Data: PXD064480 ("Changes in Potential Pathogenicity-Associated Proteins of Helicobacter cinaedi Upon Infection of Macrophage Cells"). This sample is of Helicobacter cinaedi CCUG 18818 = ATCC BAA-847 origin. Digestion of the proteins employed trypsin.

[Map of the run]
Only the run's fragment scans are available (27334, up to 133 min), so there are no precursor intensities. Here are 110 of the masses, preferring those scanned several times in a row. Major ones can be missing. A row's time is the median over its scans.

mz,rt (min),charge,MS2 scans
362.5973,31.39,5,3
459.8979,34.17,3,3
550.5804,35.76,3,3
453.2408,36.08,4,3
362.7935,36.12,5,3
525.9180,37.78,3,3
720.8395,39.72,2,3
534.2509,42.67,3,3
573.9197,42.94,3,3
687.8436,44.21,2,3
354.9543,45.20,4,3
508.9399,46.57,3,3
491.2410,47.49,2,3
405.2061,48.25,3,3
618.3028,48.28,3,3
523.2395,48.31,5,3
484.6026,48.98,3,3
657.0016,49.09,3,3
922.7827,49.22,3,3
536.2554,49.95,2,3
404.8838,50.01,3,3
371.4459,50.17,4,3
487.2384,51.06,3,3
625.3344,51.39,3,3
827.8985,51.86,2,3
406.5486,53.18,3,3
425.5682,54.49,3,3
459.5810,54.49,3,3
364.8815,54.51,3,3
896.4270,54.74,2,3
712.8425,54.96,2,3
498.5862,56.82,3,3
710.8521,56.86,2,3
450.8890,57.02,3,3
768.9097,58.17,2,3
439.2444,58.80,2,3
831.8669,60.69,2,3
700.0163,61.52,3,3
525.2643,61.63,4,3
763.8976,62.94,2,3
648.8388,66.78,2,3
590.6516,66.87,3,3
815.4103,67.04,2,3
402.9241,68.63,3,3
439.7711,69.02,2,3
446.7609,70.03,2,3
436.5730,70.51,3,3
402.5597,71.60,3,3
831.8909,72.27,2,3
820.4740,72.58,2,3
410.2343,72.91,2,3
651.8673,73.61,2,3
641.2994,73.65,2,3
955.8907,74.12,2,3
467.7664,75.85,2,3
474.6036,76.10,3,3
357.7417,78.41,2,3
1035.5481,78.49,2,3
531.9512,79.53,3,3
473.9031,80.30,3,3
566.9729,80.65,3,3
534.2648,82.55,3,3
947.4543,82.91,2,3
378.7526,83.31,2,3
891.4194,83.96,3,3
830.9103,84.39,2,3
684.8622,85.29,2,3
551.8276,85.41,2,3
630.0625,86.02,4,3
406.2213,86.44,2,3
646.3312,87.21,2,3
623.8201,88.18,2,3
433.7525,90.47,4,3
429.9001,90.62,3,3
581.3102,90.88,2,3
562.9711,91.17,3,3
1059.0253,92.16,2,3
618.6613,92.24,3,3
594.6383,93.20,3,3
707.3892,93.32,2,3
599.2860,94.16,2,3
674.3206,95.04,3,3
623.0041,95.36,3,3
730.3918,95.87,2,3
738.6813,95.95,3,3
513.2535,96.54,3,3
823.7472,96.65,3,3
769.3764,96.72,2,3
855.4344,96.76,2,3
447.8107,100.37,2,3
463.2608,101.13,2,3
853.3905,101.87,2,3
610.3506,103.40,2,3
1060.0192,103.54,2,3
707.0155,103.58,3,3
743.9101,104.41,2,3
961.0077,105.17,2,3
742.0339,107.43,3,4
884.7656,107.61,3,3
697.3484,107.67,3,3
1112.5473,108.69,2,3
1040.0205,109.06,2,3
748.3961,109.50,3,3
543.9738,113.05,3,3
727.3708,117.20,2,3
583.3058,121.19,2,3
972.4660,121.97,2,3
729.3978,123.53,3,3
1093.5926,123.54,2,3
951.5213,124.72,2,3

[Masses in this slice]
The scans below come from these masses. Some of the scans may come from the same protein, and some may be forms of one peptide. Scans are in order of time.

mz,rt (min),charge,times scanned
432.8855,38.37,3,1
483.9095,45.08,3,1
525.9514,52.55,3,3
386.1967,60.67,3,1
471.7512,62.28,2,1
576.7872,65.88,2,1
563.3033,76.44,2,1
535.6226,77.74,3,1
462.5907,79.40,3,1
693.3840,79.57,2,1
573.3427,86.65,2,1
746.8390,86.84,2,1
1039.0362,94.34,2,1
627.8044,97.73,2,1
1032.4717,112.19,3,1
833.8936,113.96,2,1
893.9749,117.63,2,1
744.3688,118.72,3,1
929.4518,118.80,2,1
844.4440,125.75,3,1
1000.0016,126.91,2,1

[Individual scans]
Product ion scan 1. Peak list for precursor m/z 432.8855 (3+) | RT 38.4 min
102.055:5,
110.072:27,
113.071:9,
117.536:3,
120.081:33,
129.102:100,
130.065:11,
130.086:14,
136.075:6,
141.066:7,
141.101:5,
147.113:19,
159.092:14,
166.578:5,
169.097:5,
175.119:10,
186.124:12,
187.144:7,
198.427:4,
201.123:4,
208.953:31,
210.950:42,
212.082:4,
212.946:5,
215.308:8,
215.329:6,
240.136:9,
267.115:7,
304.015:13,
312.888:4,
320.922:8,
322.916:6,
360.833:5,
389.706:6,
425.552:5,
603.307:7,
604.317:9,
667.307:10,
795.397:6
Possible peptides: unknown

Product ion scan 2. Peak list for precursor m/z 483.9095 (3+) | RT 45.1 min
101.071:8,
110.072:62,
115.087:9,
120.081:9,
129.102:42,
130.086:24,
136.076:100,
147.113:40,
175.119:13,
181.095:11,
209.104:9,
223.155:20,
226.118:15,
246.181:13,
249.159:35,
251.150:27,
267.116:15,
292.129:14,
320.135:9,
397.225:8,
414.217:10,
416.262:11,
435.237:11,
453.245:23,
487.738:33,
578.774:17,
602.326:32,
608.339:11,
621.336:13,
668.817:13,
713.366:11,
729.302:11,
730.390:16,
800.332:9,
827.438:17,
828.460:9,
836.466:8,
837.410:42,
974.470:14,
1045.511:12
Possible peptides:
* LYQAHGGDFSQVK	high, 99%
Source protein: Outer membrane protein (HCCG_01288, A0ABN0BB62)
Assignments: {"imm Y": 136.076, "imm H": 110.072, "y8": 837.410, "y1-H2O": 129.102, "y1": 147.113, "a2": 249.159, "y9²⁺": 487.738, "y1-NH3": 130.086, "y11-NH3²⁺": 578.774, "internal YQ": 292.129, "y9": 974.470, "y2": 246.181, "y12²⁺": 668.817, "y10": 1045.511, "y5": 608.339, "internal AH": 209.104, "imm F": 120.081, "imm Q": 101.071}

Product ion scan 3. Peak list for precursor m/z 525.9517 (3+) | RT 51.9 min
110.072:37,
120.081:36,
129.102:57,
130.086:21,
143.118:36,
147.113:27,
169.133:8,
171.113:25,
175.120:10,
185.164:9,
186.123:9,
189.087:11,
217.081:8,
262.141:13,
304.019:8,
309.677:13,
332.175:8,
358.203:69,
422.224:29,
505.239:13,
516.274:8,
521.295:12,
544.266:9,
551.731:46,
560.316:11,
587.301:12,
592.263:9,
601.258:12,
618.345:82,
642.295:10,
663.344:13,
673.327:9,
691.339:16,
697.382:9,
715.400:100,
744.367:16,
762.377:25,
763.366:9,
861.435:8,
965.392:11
Possible peptides:
* VAFGGKDSVPPVSSTK	high, 99%
Source protein: 3-oxoacyl-[acyl-carrier-protein] synthase 2 (fabF, A0AAI8MLC1)
Assignments: {"y7": 715.400, "y6": 618.345, "y7²⁺": 358.203, "y1-H2O": 129.102, "a2": 143.118, "imm F": 120.081, "y4": 422.224, "y1": 147.113, "b8": 762.377, "b2": 171.113, "y1-NH3": 130.086, "b8-H2O": 744.367, "y6²⁺": 309.677, "y5": 521.295, "b6": 560.316, "internal ST": 189.087, "internal GK": 186.123, "y7-H2O": 697.382}

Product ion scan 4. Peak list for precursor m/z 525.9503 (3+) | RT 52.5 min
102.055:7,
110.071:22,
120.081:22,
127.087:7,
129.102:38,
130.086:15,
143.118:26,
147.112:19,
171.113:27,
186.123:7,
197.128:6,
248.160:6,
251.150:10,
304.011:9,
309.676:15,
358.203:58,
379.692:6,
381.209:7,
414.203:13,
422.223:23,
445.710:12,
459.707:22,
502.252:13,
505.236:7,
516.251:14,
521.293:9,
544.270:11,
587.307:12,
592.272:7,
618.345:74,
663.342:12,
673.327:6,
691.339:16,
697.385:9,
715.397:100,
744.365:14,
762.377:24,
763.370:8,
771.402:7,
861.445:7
The same precursor as scan 3. Shared peaks include scan 3's b8, y1, y4, y5, y6, y6²⁺, y7 and y7²⁺.
Possible peptides:
* VAFGGKDSVPPVSSTK	high, 99%
Source protein: 3-oxoacyl-[acyl-carrier-protein] synthase 2 (fabF, A0AAI8MLC1)
Assignments: {"y7": 715.397, "y6": 618.345, "y7²⁺": 358.203, "y1-H2O": 129.102, "b2": 171.113, "a2": 143.118, "b8": 762.377, "y4": 422.223, "imm F": 120.081, "y1": 147.112, "y6²⁺": 309.676, "y1-NH3": 130.086, "b8-H2O": 744.365, "y7-H2O": 697.385, "y5": 521.293, "b9": 861.445, "internal GK": 186.123, "internal VP": 197.128, "y2": 248.160}

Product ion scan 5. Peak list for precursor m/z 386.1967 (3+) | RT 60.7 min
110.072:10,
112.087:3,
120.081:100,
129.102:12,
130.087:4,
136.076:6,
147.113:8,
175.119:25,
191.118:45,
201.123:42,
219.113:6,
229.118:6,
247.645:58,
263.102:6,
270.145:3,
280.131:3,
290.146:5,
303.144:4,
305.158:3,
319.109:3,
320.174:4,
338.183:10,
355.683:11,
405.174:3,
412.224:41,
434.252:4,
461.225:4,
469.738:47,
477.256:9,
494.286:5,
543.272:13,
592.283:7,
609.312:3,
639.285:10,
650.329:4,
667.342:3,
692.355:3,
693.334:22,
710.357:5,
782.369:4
Possible peptides:
* AFDITDYRR	high, 99%
Source protein: UvrABC system protein B (uvrB, A0AAI8MHV7)
Assignments: {"imm F": 120.081, "y3²⁺": 247.645, "y7²⁺": 469.738, "a2": 191.118, "internal DI-CO": 201.123, "y6²⁺": 412.224, "y1": 175.119, "y5-NH3": 693.334, "y8²⁺": 543.272, "y5²⁺": 355.683, "y3-NH3": 477.256, "y4-NH3": 592.283, "b2": 219.113, "internal FD": 263.102, "internal DI": 229.118, "imm Y": 136.076, "y5": 710.357, "y3": 494.286, "internal YR": 320.174, "y7-NH3²⁺": 461.225, "y4²⁺": 305.158, "imm R-NH3": 112.087, "y4": 609.312}

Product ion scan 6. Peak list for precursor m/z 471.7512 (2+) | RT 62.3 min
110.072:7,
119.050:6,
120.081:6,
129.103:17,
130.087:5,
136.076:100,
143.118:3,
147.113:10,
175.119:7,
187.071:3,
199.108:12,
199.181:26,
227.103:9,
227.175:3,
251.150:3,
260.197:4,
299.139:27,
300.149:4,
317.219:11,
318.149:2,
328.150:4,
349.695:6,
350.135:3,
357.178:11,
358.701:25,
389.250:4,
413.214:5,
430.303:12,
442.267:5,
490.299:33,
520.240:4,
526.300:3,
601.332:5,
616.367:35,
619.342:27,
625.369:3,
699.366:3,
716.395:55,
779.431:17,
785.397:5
Possible peptides:
* YYGELGIK	high, 99%
Source protein: UvrABC system protein B (uvrB, A0AAI8MHV7)
Assignments: {"imm Y": 136.076, "y6": 616.367, "a2": 299.139, "y1-H2O": 129.103, "y7": 779.431, "y4": 430.303, "internal GELG": 357.178, "y3": 317.219, "y1": 147.113, "y1-NH3": 130.087, "y2": 260.197, "internal YGE": 350.135, "internal GE": 187.071}

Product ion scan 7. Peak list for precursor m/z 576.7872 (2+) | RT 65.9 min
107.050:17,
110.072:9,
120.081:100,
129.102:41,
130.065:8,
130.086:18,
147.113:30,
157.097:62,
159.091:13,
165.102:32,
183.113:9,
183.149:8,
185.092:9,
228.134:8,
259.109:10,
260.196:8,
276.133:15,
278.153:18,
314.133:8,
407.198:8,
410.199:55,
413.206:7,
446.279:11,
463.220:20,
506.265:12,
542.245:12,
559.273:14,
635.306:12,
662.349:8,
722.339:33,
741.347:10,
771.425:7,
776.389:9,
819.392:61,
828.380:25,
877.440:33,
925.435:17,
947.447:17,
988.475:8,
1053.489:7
Possible peptides:
* FQTNSEWIK	high, 99%
Source protein: Outer membrane protein (HCCG_01288, A0ABN0BB62)
Assignments: {"imm F": 120.081, "y1-H2O": 129.102, "y7": 877.440, "y1": 147.113, "y1-NH3": 130.086, "b2": 276.133, "imm W": 159.091, "y3": 446.279, "b2-NH3": 259.109, "y6": 776.389, "y5": 662.349, "y8-NH3": 988.475, "y2": 260.196}

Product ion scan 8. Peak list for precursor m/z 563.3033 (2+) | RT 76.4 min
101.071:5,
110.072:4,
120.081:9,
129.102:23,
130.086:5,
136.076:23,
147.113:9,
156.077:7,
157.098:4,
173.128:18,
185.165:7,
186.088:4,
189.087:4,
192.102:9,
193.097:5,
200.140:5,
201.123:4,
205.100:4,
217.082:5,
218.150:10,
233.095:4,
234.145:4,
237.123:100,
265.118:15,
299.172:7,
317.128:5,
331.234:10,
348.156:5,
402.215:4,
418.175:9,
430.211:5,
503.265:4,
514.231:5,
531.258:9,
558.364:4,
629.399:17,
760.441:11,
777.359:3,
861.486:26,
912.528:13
Possible peptides:
* TYTMANIIAK	high, 99%
Source protein: UvrABC system protein B (uvrB, A0AAI8MHV7)
Assignments: {"a2": 237.123, "y8": 861.486, "imm Y": 136.076, "y1-H2O": 129.102, "y6": 629.399, "b2": 265.118, "y7": 760.441, "y2": 218.150, "y3": 331.234, "internal TMAN": 418.175, "y1": 147.113, "internal ANI": 299.172, "b3-H2O": 348.156, "internal MAN": 317.128, "y1-NH3": 130.086, "y2-H2O": 200.140, "internal MANI": 430.211, "y5": 558.364, "internal TM-CO": 205.100, "internal TM": 233.095, "y2-NH3": 201.123, "internal AN": 186.088, "b7-H2O": 777.359}

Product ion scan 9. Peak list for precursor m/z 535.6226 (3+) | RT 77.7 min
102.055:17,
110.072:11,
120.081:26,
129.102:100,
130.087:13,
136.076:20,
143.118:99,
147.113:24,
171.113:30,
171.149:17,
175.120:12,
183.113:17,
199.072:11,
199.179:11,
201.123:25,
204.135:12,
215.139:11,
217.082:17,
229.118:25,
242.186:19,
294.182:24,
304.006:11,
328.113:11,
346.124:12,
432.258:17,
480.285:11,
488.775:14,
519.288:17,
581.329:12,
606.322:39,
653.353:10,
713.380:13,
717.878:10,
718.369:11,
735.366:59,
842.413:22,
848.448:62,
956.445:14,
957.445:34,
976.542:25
Possible peptides:
* GLESELKIESSGLSR	high, 99%
Source protein: UvrABC system protein B (uvrB, A0AAI8MHV7)
Assignments: {"a2": 143.118, "y8": 848.448, "y7": 735.366, "y6": 606.322, "b2": 171.113, "internal LS": 201.123, "y9": 976.542, "internal LK": 242.186, "internal LS-H2O": 183.113, "imm E": 102.055, "y5": 519.288, "internal ES": 217.082, "y4": 432.258, "y9²⁺": 488.775, "internal ESE": 346.124, "y1": 175.120, "internal ESE-H2O": 328.113, "internal ES-H2O": 199.072, "y12²⁺": 653.353, "y13²⁺": 717.878}

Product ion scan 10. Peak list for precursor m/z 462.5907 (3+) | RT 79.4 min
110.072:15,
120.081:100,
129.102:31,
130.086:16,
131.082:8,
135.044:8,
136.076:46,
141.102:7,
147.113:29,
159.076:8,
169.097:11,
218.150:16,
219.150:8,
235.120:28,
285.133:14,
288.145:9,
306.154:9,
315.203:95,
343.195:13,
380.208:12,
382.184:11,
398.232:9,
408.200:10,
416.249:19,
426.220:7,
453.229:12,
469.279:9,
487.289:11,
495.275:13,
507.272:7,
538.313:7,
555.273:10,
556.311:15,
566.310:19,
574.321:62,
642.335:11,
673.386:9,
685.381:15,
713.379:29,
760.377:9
Possible peptides:
* APHFLFVSATPAK	high, 99%
Source protein: UvrABC system protein B (uvrB, A0AAI8MHV7)
Assignments: {"imm F": 120.081, "y3": 315.203, "y6": 574.321, "y1-H2O": 129.102, "y1": 147.113, "b6": 713.379, "internal PH": 235.120, "b5": 566.310, "y4": 416.249, "y1-NH3": 130.086, "y2": 218.150, "y6-H2O": 556.311, "imm H": 110.072, "a6": 685.381, "internal HF": 285.133, "internal PHFL": 495.275, "b4": 453.229, "b2": 169.097, "y5": 487.289, "b3-H2O": 288.145, "b3": 306.154, "y5-H2O": 469.279, "y7": 673.386, "internal SA": 159.076, "internal SA-CO": 131.082, "a5": 538.313, "a2": 141.102}

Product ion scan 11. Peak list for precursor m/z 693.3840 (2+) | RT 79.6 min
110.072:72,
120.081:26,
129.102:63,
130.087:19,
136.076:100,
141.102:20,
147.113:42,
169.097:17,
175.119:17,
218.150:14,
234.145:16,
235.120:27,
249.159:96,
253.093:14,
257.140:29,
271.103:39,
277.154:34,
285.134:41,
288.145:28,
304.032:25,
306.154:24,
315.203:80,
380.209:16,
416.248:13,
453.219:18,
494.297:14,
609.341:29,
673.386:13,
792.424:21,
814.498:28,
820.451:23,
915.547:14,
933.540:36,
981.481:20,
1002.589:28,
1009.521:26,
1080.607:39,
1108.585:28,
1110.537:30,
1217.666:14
The same neutral mass as scan 10, in a different charge state and at about the same time. The peaks in common include scan 10's b2, b3, b4, y1, y2, y3, y4 and y7.
Possible peptides:
* APHFLFVSATPAK	high, 99%
Source protein: UvrABC system protein B (uvrB, A0AAI8MHV7)
Assignments: {"y3": 315.203, "imm H": 110.072, "y1-H2O": 129.102, "y1": 147.113, "internal HF": 285.134, "y10": 1080.607, "y9": 933.540, "y11²⁺": 609.341, "internal HF-CO": 257.140, "b3-H2O": 288.145, "internal PH": 235.120, "imm F": 120.081, "b3": 306.154, "y8": 820.451, "a2": 141.102, "y1-NH3": 130.087, "b4": 453.219, "b2": 169.097, "y2": 218.150, "y11": 1217.666, "y7": 673.386, "y4": 416.248}

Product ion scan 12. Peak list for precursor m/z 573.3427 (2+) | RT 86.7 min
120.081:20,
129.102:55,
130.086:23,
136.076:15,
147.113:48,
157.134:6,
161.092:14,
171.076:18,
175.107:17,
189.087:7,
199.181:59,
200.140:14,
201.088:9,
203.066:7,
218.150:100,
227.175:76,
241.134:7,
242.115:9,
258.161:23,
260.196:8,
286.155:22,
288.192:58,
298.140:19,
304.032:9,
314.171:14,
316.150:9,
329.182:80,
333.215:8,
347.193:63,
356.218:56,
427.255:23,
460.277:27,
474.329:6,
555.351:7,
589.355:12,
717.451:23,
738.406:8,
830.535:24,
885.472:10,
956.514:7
Possible peptides:
* DSIIKDLTLK	high, 99%
Source protein: UvrABC system protein B (uvrB, A0AAI8MHV7)
Assignments: {"y1-H2O": 129.102, "y1": 147.113, "y7": 830.535, "y6": 717.451, "y1-NH3": 130.086, "b3-H2O": 298.140, "y5": 589.355, "b3": 316.150, "y2": 260.196, "b2": 203.066, "y4": 474.329}
Looks chimeric with: TSAFEYLSVK/2 at m/z 572.80, with b2 189.087, y3 333.215, y6 738.406, y7 885.472, y8 956.514

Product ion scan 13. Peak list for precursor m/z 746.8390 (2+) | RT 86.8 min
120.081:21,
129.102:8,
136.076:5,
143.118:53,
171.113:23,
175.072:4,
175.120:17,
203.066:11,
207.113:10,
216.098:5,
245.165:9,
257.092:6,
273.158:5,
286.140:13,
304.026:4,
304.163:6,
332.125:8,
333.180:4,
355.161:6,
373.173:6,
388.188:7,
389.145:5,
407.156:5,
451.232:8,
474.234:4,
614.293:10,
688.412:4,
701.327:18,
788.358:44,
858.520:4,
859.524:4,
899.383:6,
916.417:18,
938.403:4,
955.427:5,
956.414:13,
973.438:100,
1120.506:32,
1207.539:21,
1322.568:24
Possible peptides:
* GIDSFGQSSYFER	high, 99%
Source protein: Outer membrane protein (HCCG_01288, A0ABN0BB62)
Assignments: {"y8": 973.438, "a2": 143.118, "y6": 788.358, "y9": 1120.506, "y11": 1322.568, "b2": 171.113, "imm F": 120.081, "y10": 1207.539, "y7": 916.417, "y5": 701.327, "y1": 175.120, "y8-NH3": 956.414, "b3": 286.140, "internal DS": 203.066, "y4": 614.293, "y3": 451.232, "b4-H2O": 355.161, "y7-NH3": 899.383, "b4": 373.173, "y2": 304.163, "y8-H2O": 955.427, "imm Y": 136.076, "internal QS": 216.098, "internal DSFG": 407.156, "internal SS": 175.072}

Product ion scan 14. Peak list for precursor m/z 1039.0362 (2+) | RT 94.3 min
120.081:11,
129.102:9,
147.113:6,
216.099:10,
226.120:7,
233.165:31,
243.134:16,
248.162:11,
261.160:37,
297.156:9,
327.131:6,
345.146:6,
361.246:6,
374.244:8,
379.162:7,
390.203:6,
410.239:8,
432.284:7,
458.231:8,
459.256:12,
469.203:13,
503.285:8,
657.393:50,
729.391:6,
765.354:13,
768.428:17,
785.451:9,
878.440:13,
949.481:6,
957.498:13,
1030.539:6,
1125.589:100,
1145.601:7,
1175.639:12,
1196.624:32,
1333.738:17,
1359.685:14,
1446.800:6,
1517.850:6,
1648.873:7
Possible peptides:
* FILESQYAPAGDQPQAITK	high, 99%
Source protein: UvrABC system protein B (uvrB, A0AAI8MHV7)
Assignments: {"y11": 1125.589, "y6": 657.393, "b2": 261.160, "y12": 1196.624, "a2": 233.165, "y7-NH3": 768.428, "internal LE": 243.134, "y13": 1359.685, "y9": 957.498, "internal DQPQ": 469.203, "y2": 248.162, "imm F": 120.081, "internal SQ": 216.099, "y1-H2O": 129.102, "internal PQA": 297.156, "y7": 785.451, "internal PQAI": 410.239, "b4": 503.285, "b3": 374.244, "y4": 432.284, "internal QP": 226.120, "internal SQY": 379.162, "y3": 361.246, "y1": 147.113}

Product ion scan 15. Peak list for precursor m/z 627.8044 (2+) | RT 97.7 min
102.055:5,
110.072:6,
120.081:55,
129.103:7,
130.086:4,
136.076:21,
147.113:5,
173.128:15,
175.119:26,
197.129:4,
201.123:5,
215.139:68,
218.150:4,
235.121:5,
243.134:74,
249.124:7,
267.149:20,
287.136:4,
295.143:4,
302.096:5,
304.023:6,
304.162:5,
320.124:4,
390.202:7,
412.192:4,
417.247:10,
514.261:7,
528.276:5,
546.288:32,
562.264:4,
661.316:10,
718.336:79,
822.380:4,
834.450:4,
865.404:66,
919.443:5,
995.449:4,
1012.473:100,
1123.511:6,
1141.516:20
Possible peptides:
* IEFFGDEIER	high, 99%
Source protein: UvrABC system protein B (uvrB, A0AAI8MHV7)
Assignments: {"y8": 1012.473, "y6": 718.336, "b2": 243.134, "a2": 215.139, "y7": 865.404, "imm F": 120.081, "y4": 546.288, "y1": 175.119, "internal FF-CO": 267.149, "y9": 1141.516, "y3": 417.247, "y5": 661.316, "b3": 390.202, "y9-H2O": 1123.511, "y2": 304.162, "internal GDE": 302.096, "imm E": 102.055, "y4-H2O": 528.276, "internal FF": 295.143, "internal FGD": 320.124, "y2-NH3": 287.136, "y8-NH3": 995.449}

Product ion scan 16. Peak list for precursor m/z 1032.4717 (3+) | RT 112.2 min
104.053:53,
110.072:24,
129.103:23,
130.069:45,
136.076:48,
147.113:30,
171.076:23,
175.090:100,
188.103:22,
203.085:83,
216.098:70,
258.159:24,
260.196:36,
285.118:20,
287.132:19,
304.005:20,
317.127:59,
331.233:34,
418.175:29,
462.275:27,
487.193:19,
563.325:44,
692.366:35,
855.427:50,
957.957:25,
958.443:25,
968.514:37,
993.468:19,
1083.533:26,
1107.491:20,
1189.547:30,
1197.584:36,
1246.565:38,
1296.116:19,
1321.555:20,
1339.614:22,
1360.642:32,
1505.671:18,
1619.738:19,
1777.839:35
Possible peptides:
* MANTSVDYIN(deam)AHGTSTAYNDLYETMALK	fairly high, 95%
Source protein: 3-oxoacyl-[acyl-carrier-protein] synthase 2 (fabF, A0AAI8MLC1)
Assignments: {"a2": 175.090, "b2": 203.085, "internal NT": 216.098, "b3": 317.127, "imm M": 104.053, "y7": 855.427, "imm Y": 136.076, "y5": 563.325, "y22²⁺": 1246.565, "y8": 968.514, "y10": 1197.584, "y2": 260.196, "y16": 1777.839, "y6": 692.366, "y3": 331.233, "y11": 1360.642, "y1": 147.113, "b4": 418.175, "y4": 462.275, "y9": 1083.533, "y17²⁺": 957.957, "imm H": 110.072, "y1-H2O": 129.103, "y24²⁺": 1339.614, "internal NT-CO": 188.103, "b5-H2O": 487.193, "y18²⁺": 993.468, "y23²⁺": 1296.116}

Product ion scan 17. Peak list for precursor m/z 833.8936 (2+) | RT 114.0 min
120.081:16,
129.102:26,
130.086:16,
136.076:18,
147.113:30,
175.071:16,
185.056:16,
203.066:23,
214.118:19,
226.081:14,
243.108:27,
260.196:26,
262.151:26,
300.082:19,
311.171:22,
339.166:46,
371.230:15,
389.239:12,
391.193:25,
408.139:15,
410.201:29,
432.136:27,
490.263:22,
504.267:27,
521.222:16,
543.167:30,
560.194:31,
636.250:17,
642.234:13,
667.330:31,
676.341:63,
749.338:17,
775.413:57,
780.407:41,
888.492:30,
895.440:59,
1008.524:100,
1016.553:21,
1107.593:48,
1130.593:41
Possible peptides:
* DSDNQVLDLYDEIK	high, 99%
Source protein: UvrABC system protein B (uvrB, A0AAI8MHV7)
Assignments: {"y8": 1008.524, "y7": 895.440, "y9": 1107.593, "y6": 780.407, "y5": 667.330, "b5": 560.194, "b5-NH3": 543.167, "y1": 147.113, "y4": 504.267, "b4": 432.136, "internal NQ": 243.108, "y2": 260.196, "y1-H2O": 129.102, "b2": 203.066, "b3-H2O": 300.082, "imm Y": 136.076, "b2-H2O": 185.056, "y1-NH3": 130.086, "internal LYDE": 521.222, "a2": 175.071, "y3-H2O": 371.230, "internal YDE": 408.139, "b6-NH3": 642.234, "y3": 389.239}

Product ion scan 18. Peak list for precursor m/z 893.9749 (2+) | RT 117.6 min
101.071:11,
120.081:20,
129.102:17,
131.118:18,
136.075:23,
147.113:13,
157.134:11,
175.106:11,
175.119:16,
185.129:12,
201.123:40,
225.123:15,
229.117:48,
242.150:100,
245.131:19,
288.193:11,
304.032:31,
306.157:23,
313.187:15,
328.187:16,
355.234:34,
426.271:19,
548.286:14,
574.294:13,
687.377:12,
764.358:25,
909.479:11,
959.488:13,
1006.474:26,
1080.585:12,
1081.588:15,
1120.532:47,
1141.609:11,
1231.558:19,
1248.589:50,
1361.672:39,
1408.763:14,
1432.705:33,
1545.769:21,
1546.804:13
Possible peptides:
* LQLALQNIESELEMR	high, 99%
Source protein: UvrABC system protein B (uvrB, A0AAI8MHV7)
Assignments: {"b2": 242.150, "y10": 1248.589, "y9": 1120.532, "y11": 1361.672, "b3": 355.234, "y12": 1432.705, "y8": 1006.474, "y6": 764.358, "y2": 306.157, "b4": 426.271, "y10-NH3": 1231.558, "y1": 175.119, "internal QLA": 313.187, "b2-NH3": 225.123, "y4": 548.286, "internal LA": 185.129, "internal LA-CO": 157.134, "imm Q": 101.071}

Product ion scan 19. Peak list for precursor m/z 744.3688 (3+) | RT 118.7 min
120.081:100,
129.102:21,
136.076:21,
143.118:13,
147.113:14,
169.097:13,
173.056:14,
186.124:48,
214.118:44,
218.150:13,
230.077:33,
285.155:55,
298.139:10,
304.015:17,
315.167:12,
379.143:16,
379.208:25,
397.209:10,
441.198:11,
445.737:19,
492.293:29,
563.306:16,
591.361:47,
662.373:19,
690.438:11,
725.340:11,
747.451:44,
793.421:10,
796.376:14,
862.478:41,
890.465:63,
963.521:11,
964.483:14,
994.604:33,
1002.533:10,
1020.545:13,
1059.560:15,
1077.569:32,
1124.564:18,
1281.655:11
Possible peptides:
* VNAVMSNSFGFGGTN(deam)GVVIFGR	high, 99%
Source protein: 3-oxoacyl-[acyl-carrier-protein] synthase 2 (fabF, A0AAI8MLC1)
Assignments: {"imm F": 120.081, "b3": 285.155, "a2": 186.124, "y5": 591.361, "b2": 214.118, "y7": 747.451, "y8": 862.478, "y11": 1077.569, "y4": 492.293, "y3": 379.208, "y11-H2O": 1059.560, "internal N(deam)G": 173.056, "y10": 1020.545, "y13": 1281.655, "y9": 963.521, "y10-H2O": 1002.533}

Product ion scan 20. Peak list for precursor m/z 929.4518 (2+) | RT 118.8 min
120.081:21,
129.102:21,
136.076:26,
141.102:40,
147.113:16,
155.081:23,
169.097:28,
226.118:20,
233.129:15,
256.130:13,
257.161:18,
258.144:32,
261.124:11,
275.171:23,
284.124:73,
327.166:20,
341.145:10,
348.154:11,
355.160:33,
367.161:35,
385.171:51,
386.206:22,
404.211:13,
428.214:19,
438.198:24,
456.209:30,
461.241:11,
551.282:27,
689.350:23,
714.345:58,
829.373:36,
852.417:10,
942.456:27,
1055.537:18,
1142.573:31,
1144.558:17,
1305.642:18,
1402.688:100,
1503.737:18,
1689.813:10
Possible peptides:
* APGETPYSLLDYFEQK	high, 99%
Source protein: UvrABC system protein B (uvrB, A0AAI8MHV7)
Assignments: {"y11": 1402.688, "internal PGE": 284.124, "y5": 714.345, "internal PGET": 385.171, "a2": 141.102, "y6": 829.373, "b4": 355.160, "y2-NH3": 258.144, "y9": 1142.573, "b5": 456.209, "b2": 169.097, "y7": 942.456, "y4": 551.282, "imm Y": 136.076, "b5-H2O": 438.198, "internal PG": 155.081, "y2": 275.171, "internal PYSLLD": 689.350, "y3-H2O": 386.206, "imm F": 120.081, "y1-H2O": 129.102, "a4": 327.166, "b3": 226.118, "a5": 428.214, "y10": 1305.642, "y8": 1055.537, "y2-H2O": 257.161, "y12": 1503.737, "b11": 1144.558, "y1": 147.113, "internal PY-CO": 233.129, "y3": 404.211, "internal PYS": 348.154, "internal PYSL": 461.241, "internal PY": 261.124, "y14": 1689.813}

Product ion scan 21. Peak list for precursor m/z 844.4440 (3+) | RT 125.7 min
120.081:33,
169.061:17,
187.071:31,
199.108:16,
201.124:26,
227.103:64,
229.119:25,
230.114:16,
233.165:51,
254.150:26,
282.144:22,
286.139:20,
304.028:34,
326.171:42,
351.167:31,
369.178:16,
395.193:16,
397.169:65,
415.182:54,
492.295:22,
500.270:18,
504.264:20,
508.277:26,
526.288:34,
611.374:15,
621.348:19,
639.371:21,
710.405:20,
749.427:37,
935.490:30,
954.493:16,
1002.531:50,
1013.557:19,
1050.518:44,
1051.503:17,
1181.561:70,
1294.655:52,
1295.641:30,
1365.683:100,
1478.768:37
Possible peptides:
* EGLDLPEVSLIAIMDADKEGFLR	high, 99%
Source protein: UvrABC system protein B (uvrB, A0AAI8MHV7)
Assignments: {"y12": 1365.683, "y10": 1181.561, "b4-H2O": 397.169, "internal PE": 227.103, "b4": 415.182, "y11": 1294.655, "y18²⁺": 1002.531, "y9": 1050.518, "internal DLP": 326.171, "y6": 749.427, "y13": 1478.768, "internal PEVSL": 526.288, "imm F": 120.081, "b2": 187.071, "y8": 935.490, "internal SL": 201.124, "internal LD": 229.119, "b3-H2O": 282.144, "y4": 492.295, "internal PEVSLI": 639.371, "internal GLD": 286.139, "b2-H2O": 169.061, "internal PE-CO": 199.108}

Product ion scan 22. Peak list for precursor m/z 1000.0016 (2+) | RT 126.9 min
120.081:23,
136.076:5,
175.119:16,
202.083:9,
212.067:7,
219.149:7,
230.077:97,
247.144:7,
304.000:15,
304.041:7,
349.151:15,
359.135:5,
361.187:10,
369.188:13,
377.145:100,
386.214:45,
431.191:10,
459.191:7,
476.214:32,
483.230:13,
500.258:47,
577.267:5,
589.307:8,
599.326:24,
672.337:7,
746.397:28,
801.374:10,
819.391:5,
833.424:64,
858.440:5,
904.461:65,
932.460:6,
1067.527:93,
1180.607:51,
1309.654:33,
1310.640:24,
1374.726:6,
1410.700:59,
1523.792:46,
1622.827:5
Possible peptides:
* DNFVLTELYASFVNPNR	high, 99%
Source protein: Outer membrane protein (HCCG_01288, A0ABN0BB62)
Assignments: {"b3": 377.145, "b2": 230.077, "y9": 1067.527, "y8": 904.461, "y7": 833.424, "y12": 1410.700, "y10": 1180.607, "y4": 500.258, "y13": 1523.792, "y3": 386.214, "y11": 1309.654, "b4": 476.214, "y6": 746.397, "y5": 599.326, "imm F": 120.081, "y1": 175.119, "a3": 349.151, "y3-NH3": 369.188, "y4-NH3": 483.230, "internal NFV": 361.187, "b7-H2O": 801.374, "a2": 202.083, "b6-H2O": 672.337, "b2-H2O": 212.067, "b4-NH3": 459.191, "internal FV": 247.144, "internal FV-CO": 219.149, "b8": 932.460, "b3-H2O": 359.135, "imm Y": 136.076, "b7": 819.391}

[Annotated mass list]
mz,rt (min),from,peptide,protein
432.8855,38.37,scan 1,no label,-
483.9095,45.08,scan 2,LYQAHGGDFSQVK,Outer membrane protein (A0ABN0BB62)
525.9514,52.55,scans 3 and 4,VAFGGKDSVPPVSSTK,fabF
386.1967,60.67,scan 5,AFDITDYRR,uvrB
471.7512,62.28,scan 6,YYGELGIK,uvrB
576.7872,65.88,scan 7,FQTNSEWIK,Outer membrane protein (A0ABN0BB62)
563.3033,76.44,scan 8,TYTMANIIAK,uvrB
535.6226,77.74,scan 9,GLESELKIESSGLSR,uvrB
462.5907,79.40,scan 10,APHFLFVSATPAK,uvrB
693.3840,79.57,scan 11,APHFLFVSATPAK,uvrB
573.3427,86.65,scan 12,DSIIKDLTLK,uvrB
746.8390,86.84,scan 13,GIDSFGQSSYFER,Outer membrane protein (A0ABN0BB62)
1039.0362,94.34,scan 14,FILESQYAPAGDQPQAITK,uvrB
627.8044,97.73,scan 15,IEFFGDEIER,uvrB
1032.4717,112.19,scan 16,MANTSVDYIN(deam)AHGTSTAYNDLYETMALK,fabF
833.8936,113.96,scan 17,DSDNQVLDLYDEIK,uvrB
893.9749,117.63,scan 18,LQLALQNIESELEMR,uvrB
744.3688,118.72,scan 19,VNAVMSNSFGFGGTN(deam)GVVIFGR,fabF
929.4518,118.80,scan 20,APGETPYSLLDYFEQK,uvrB
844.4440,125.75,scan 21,EGLDLPEVSLIAIMDADKEGFLR,uvrB
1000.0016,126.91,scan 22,DNFVLTELYASFVNPNR,Outer membrane protein (A0ABN0BB62)

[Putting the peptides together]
- Scans 2, 7, 13 and 22: 4 peptides of Outer membrane protein (HCCG_01288, A0ABN0BB62). These scans cover residues 79-108, 116-124 and 271-283 of its 378 residues.
- Scans 3, 4, 16 and 19: 3 peptides of 3-oxoacyl-[acyl-carrier-protein] synthase 2 (fabF, A0AAI8MLC1). These scans cover residues 292-335 and 389-410 of its 411 residues.
- Scans 5, 6, 8, 9, 10, 11, 12, 14, 15, 17, 18, 20 and 21: 12 peptides of UvrABC system protein B (uvrB, A0AAI8MHV7). These scans cover residues 4-22, 45-54, 213-222, 255-269, 316-331, 388-400, 429-442, 467-474, 510-532, 566-574, 594-608 and 623-632 of its 658 residues.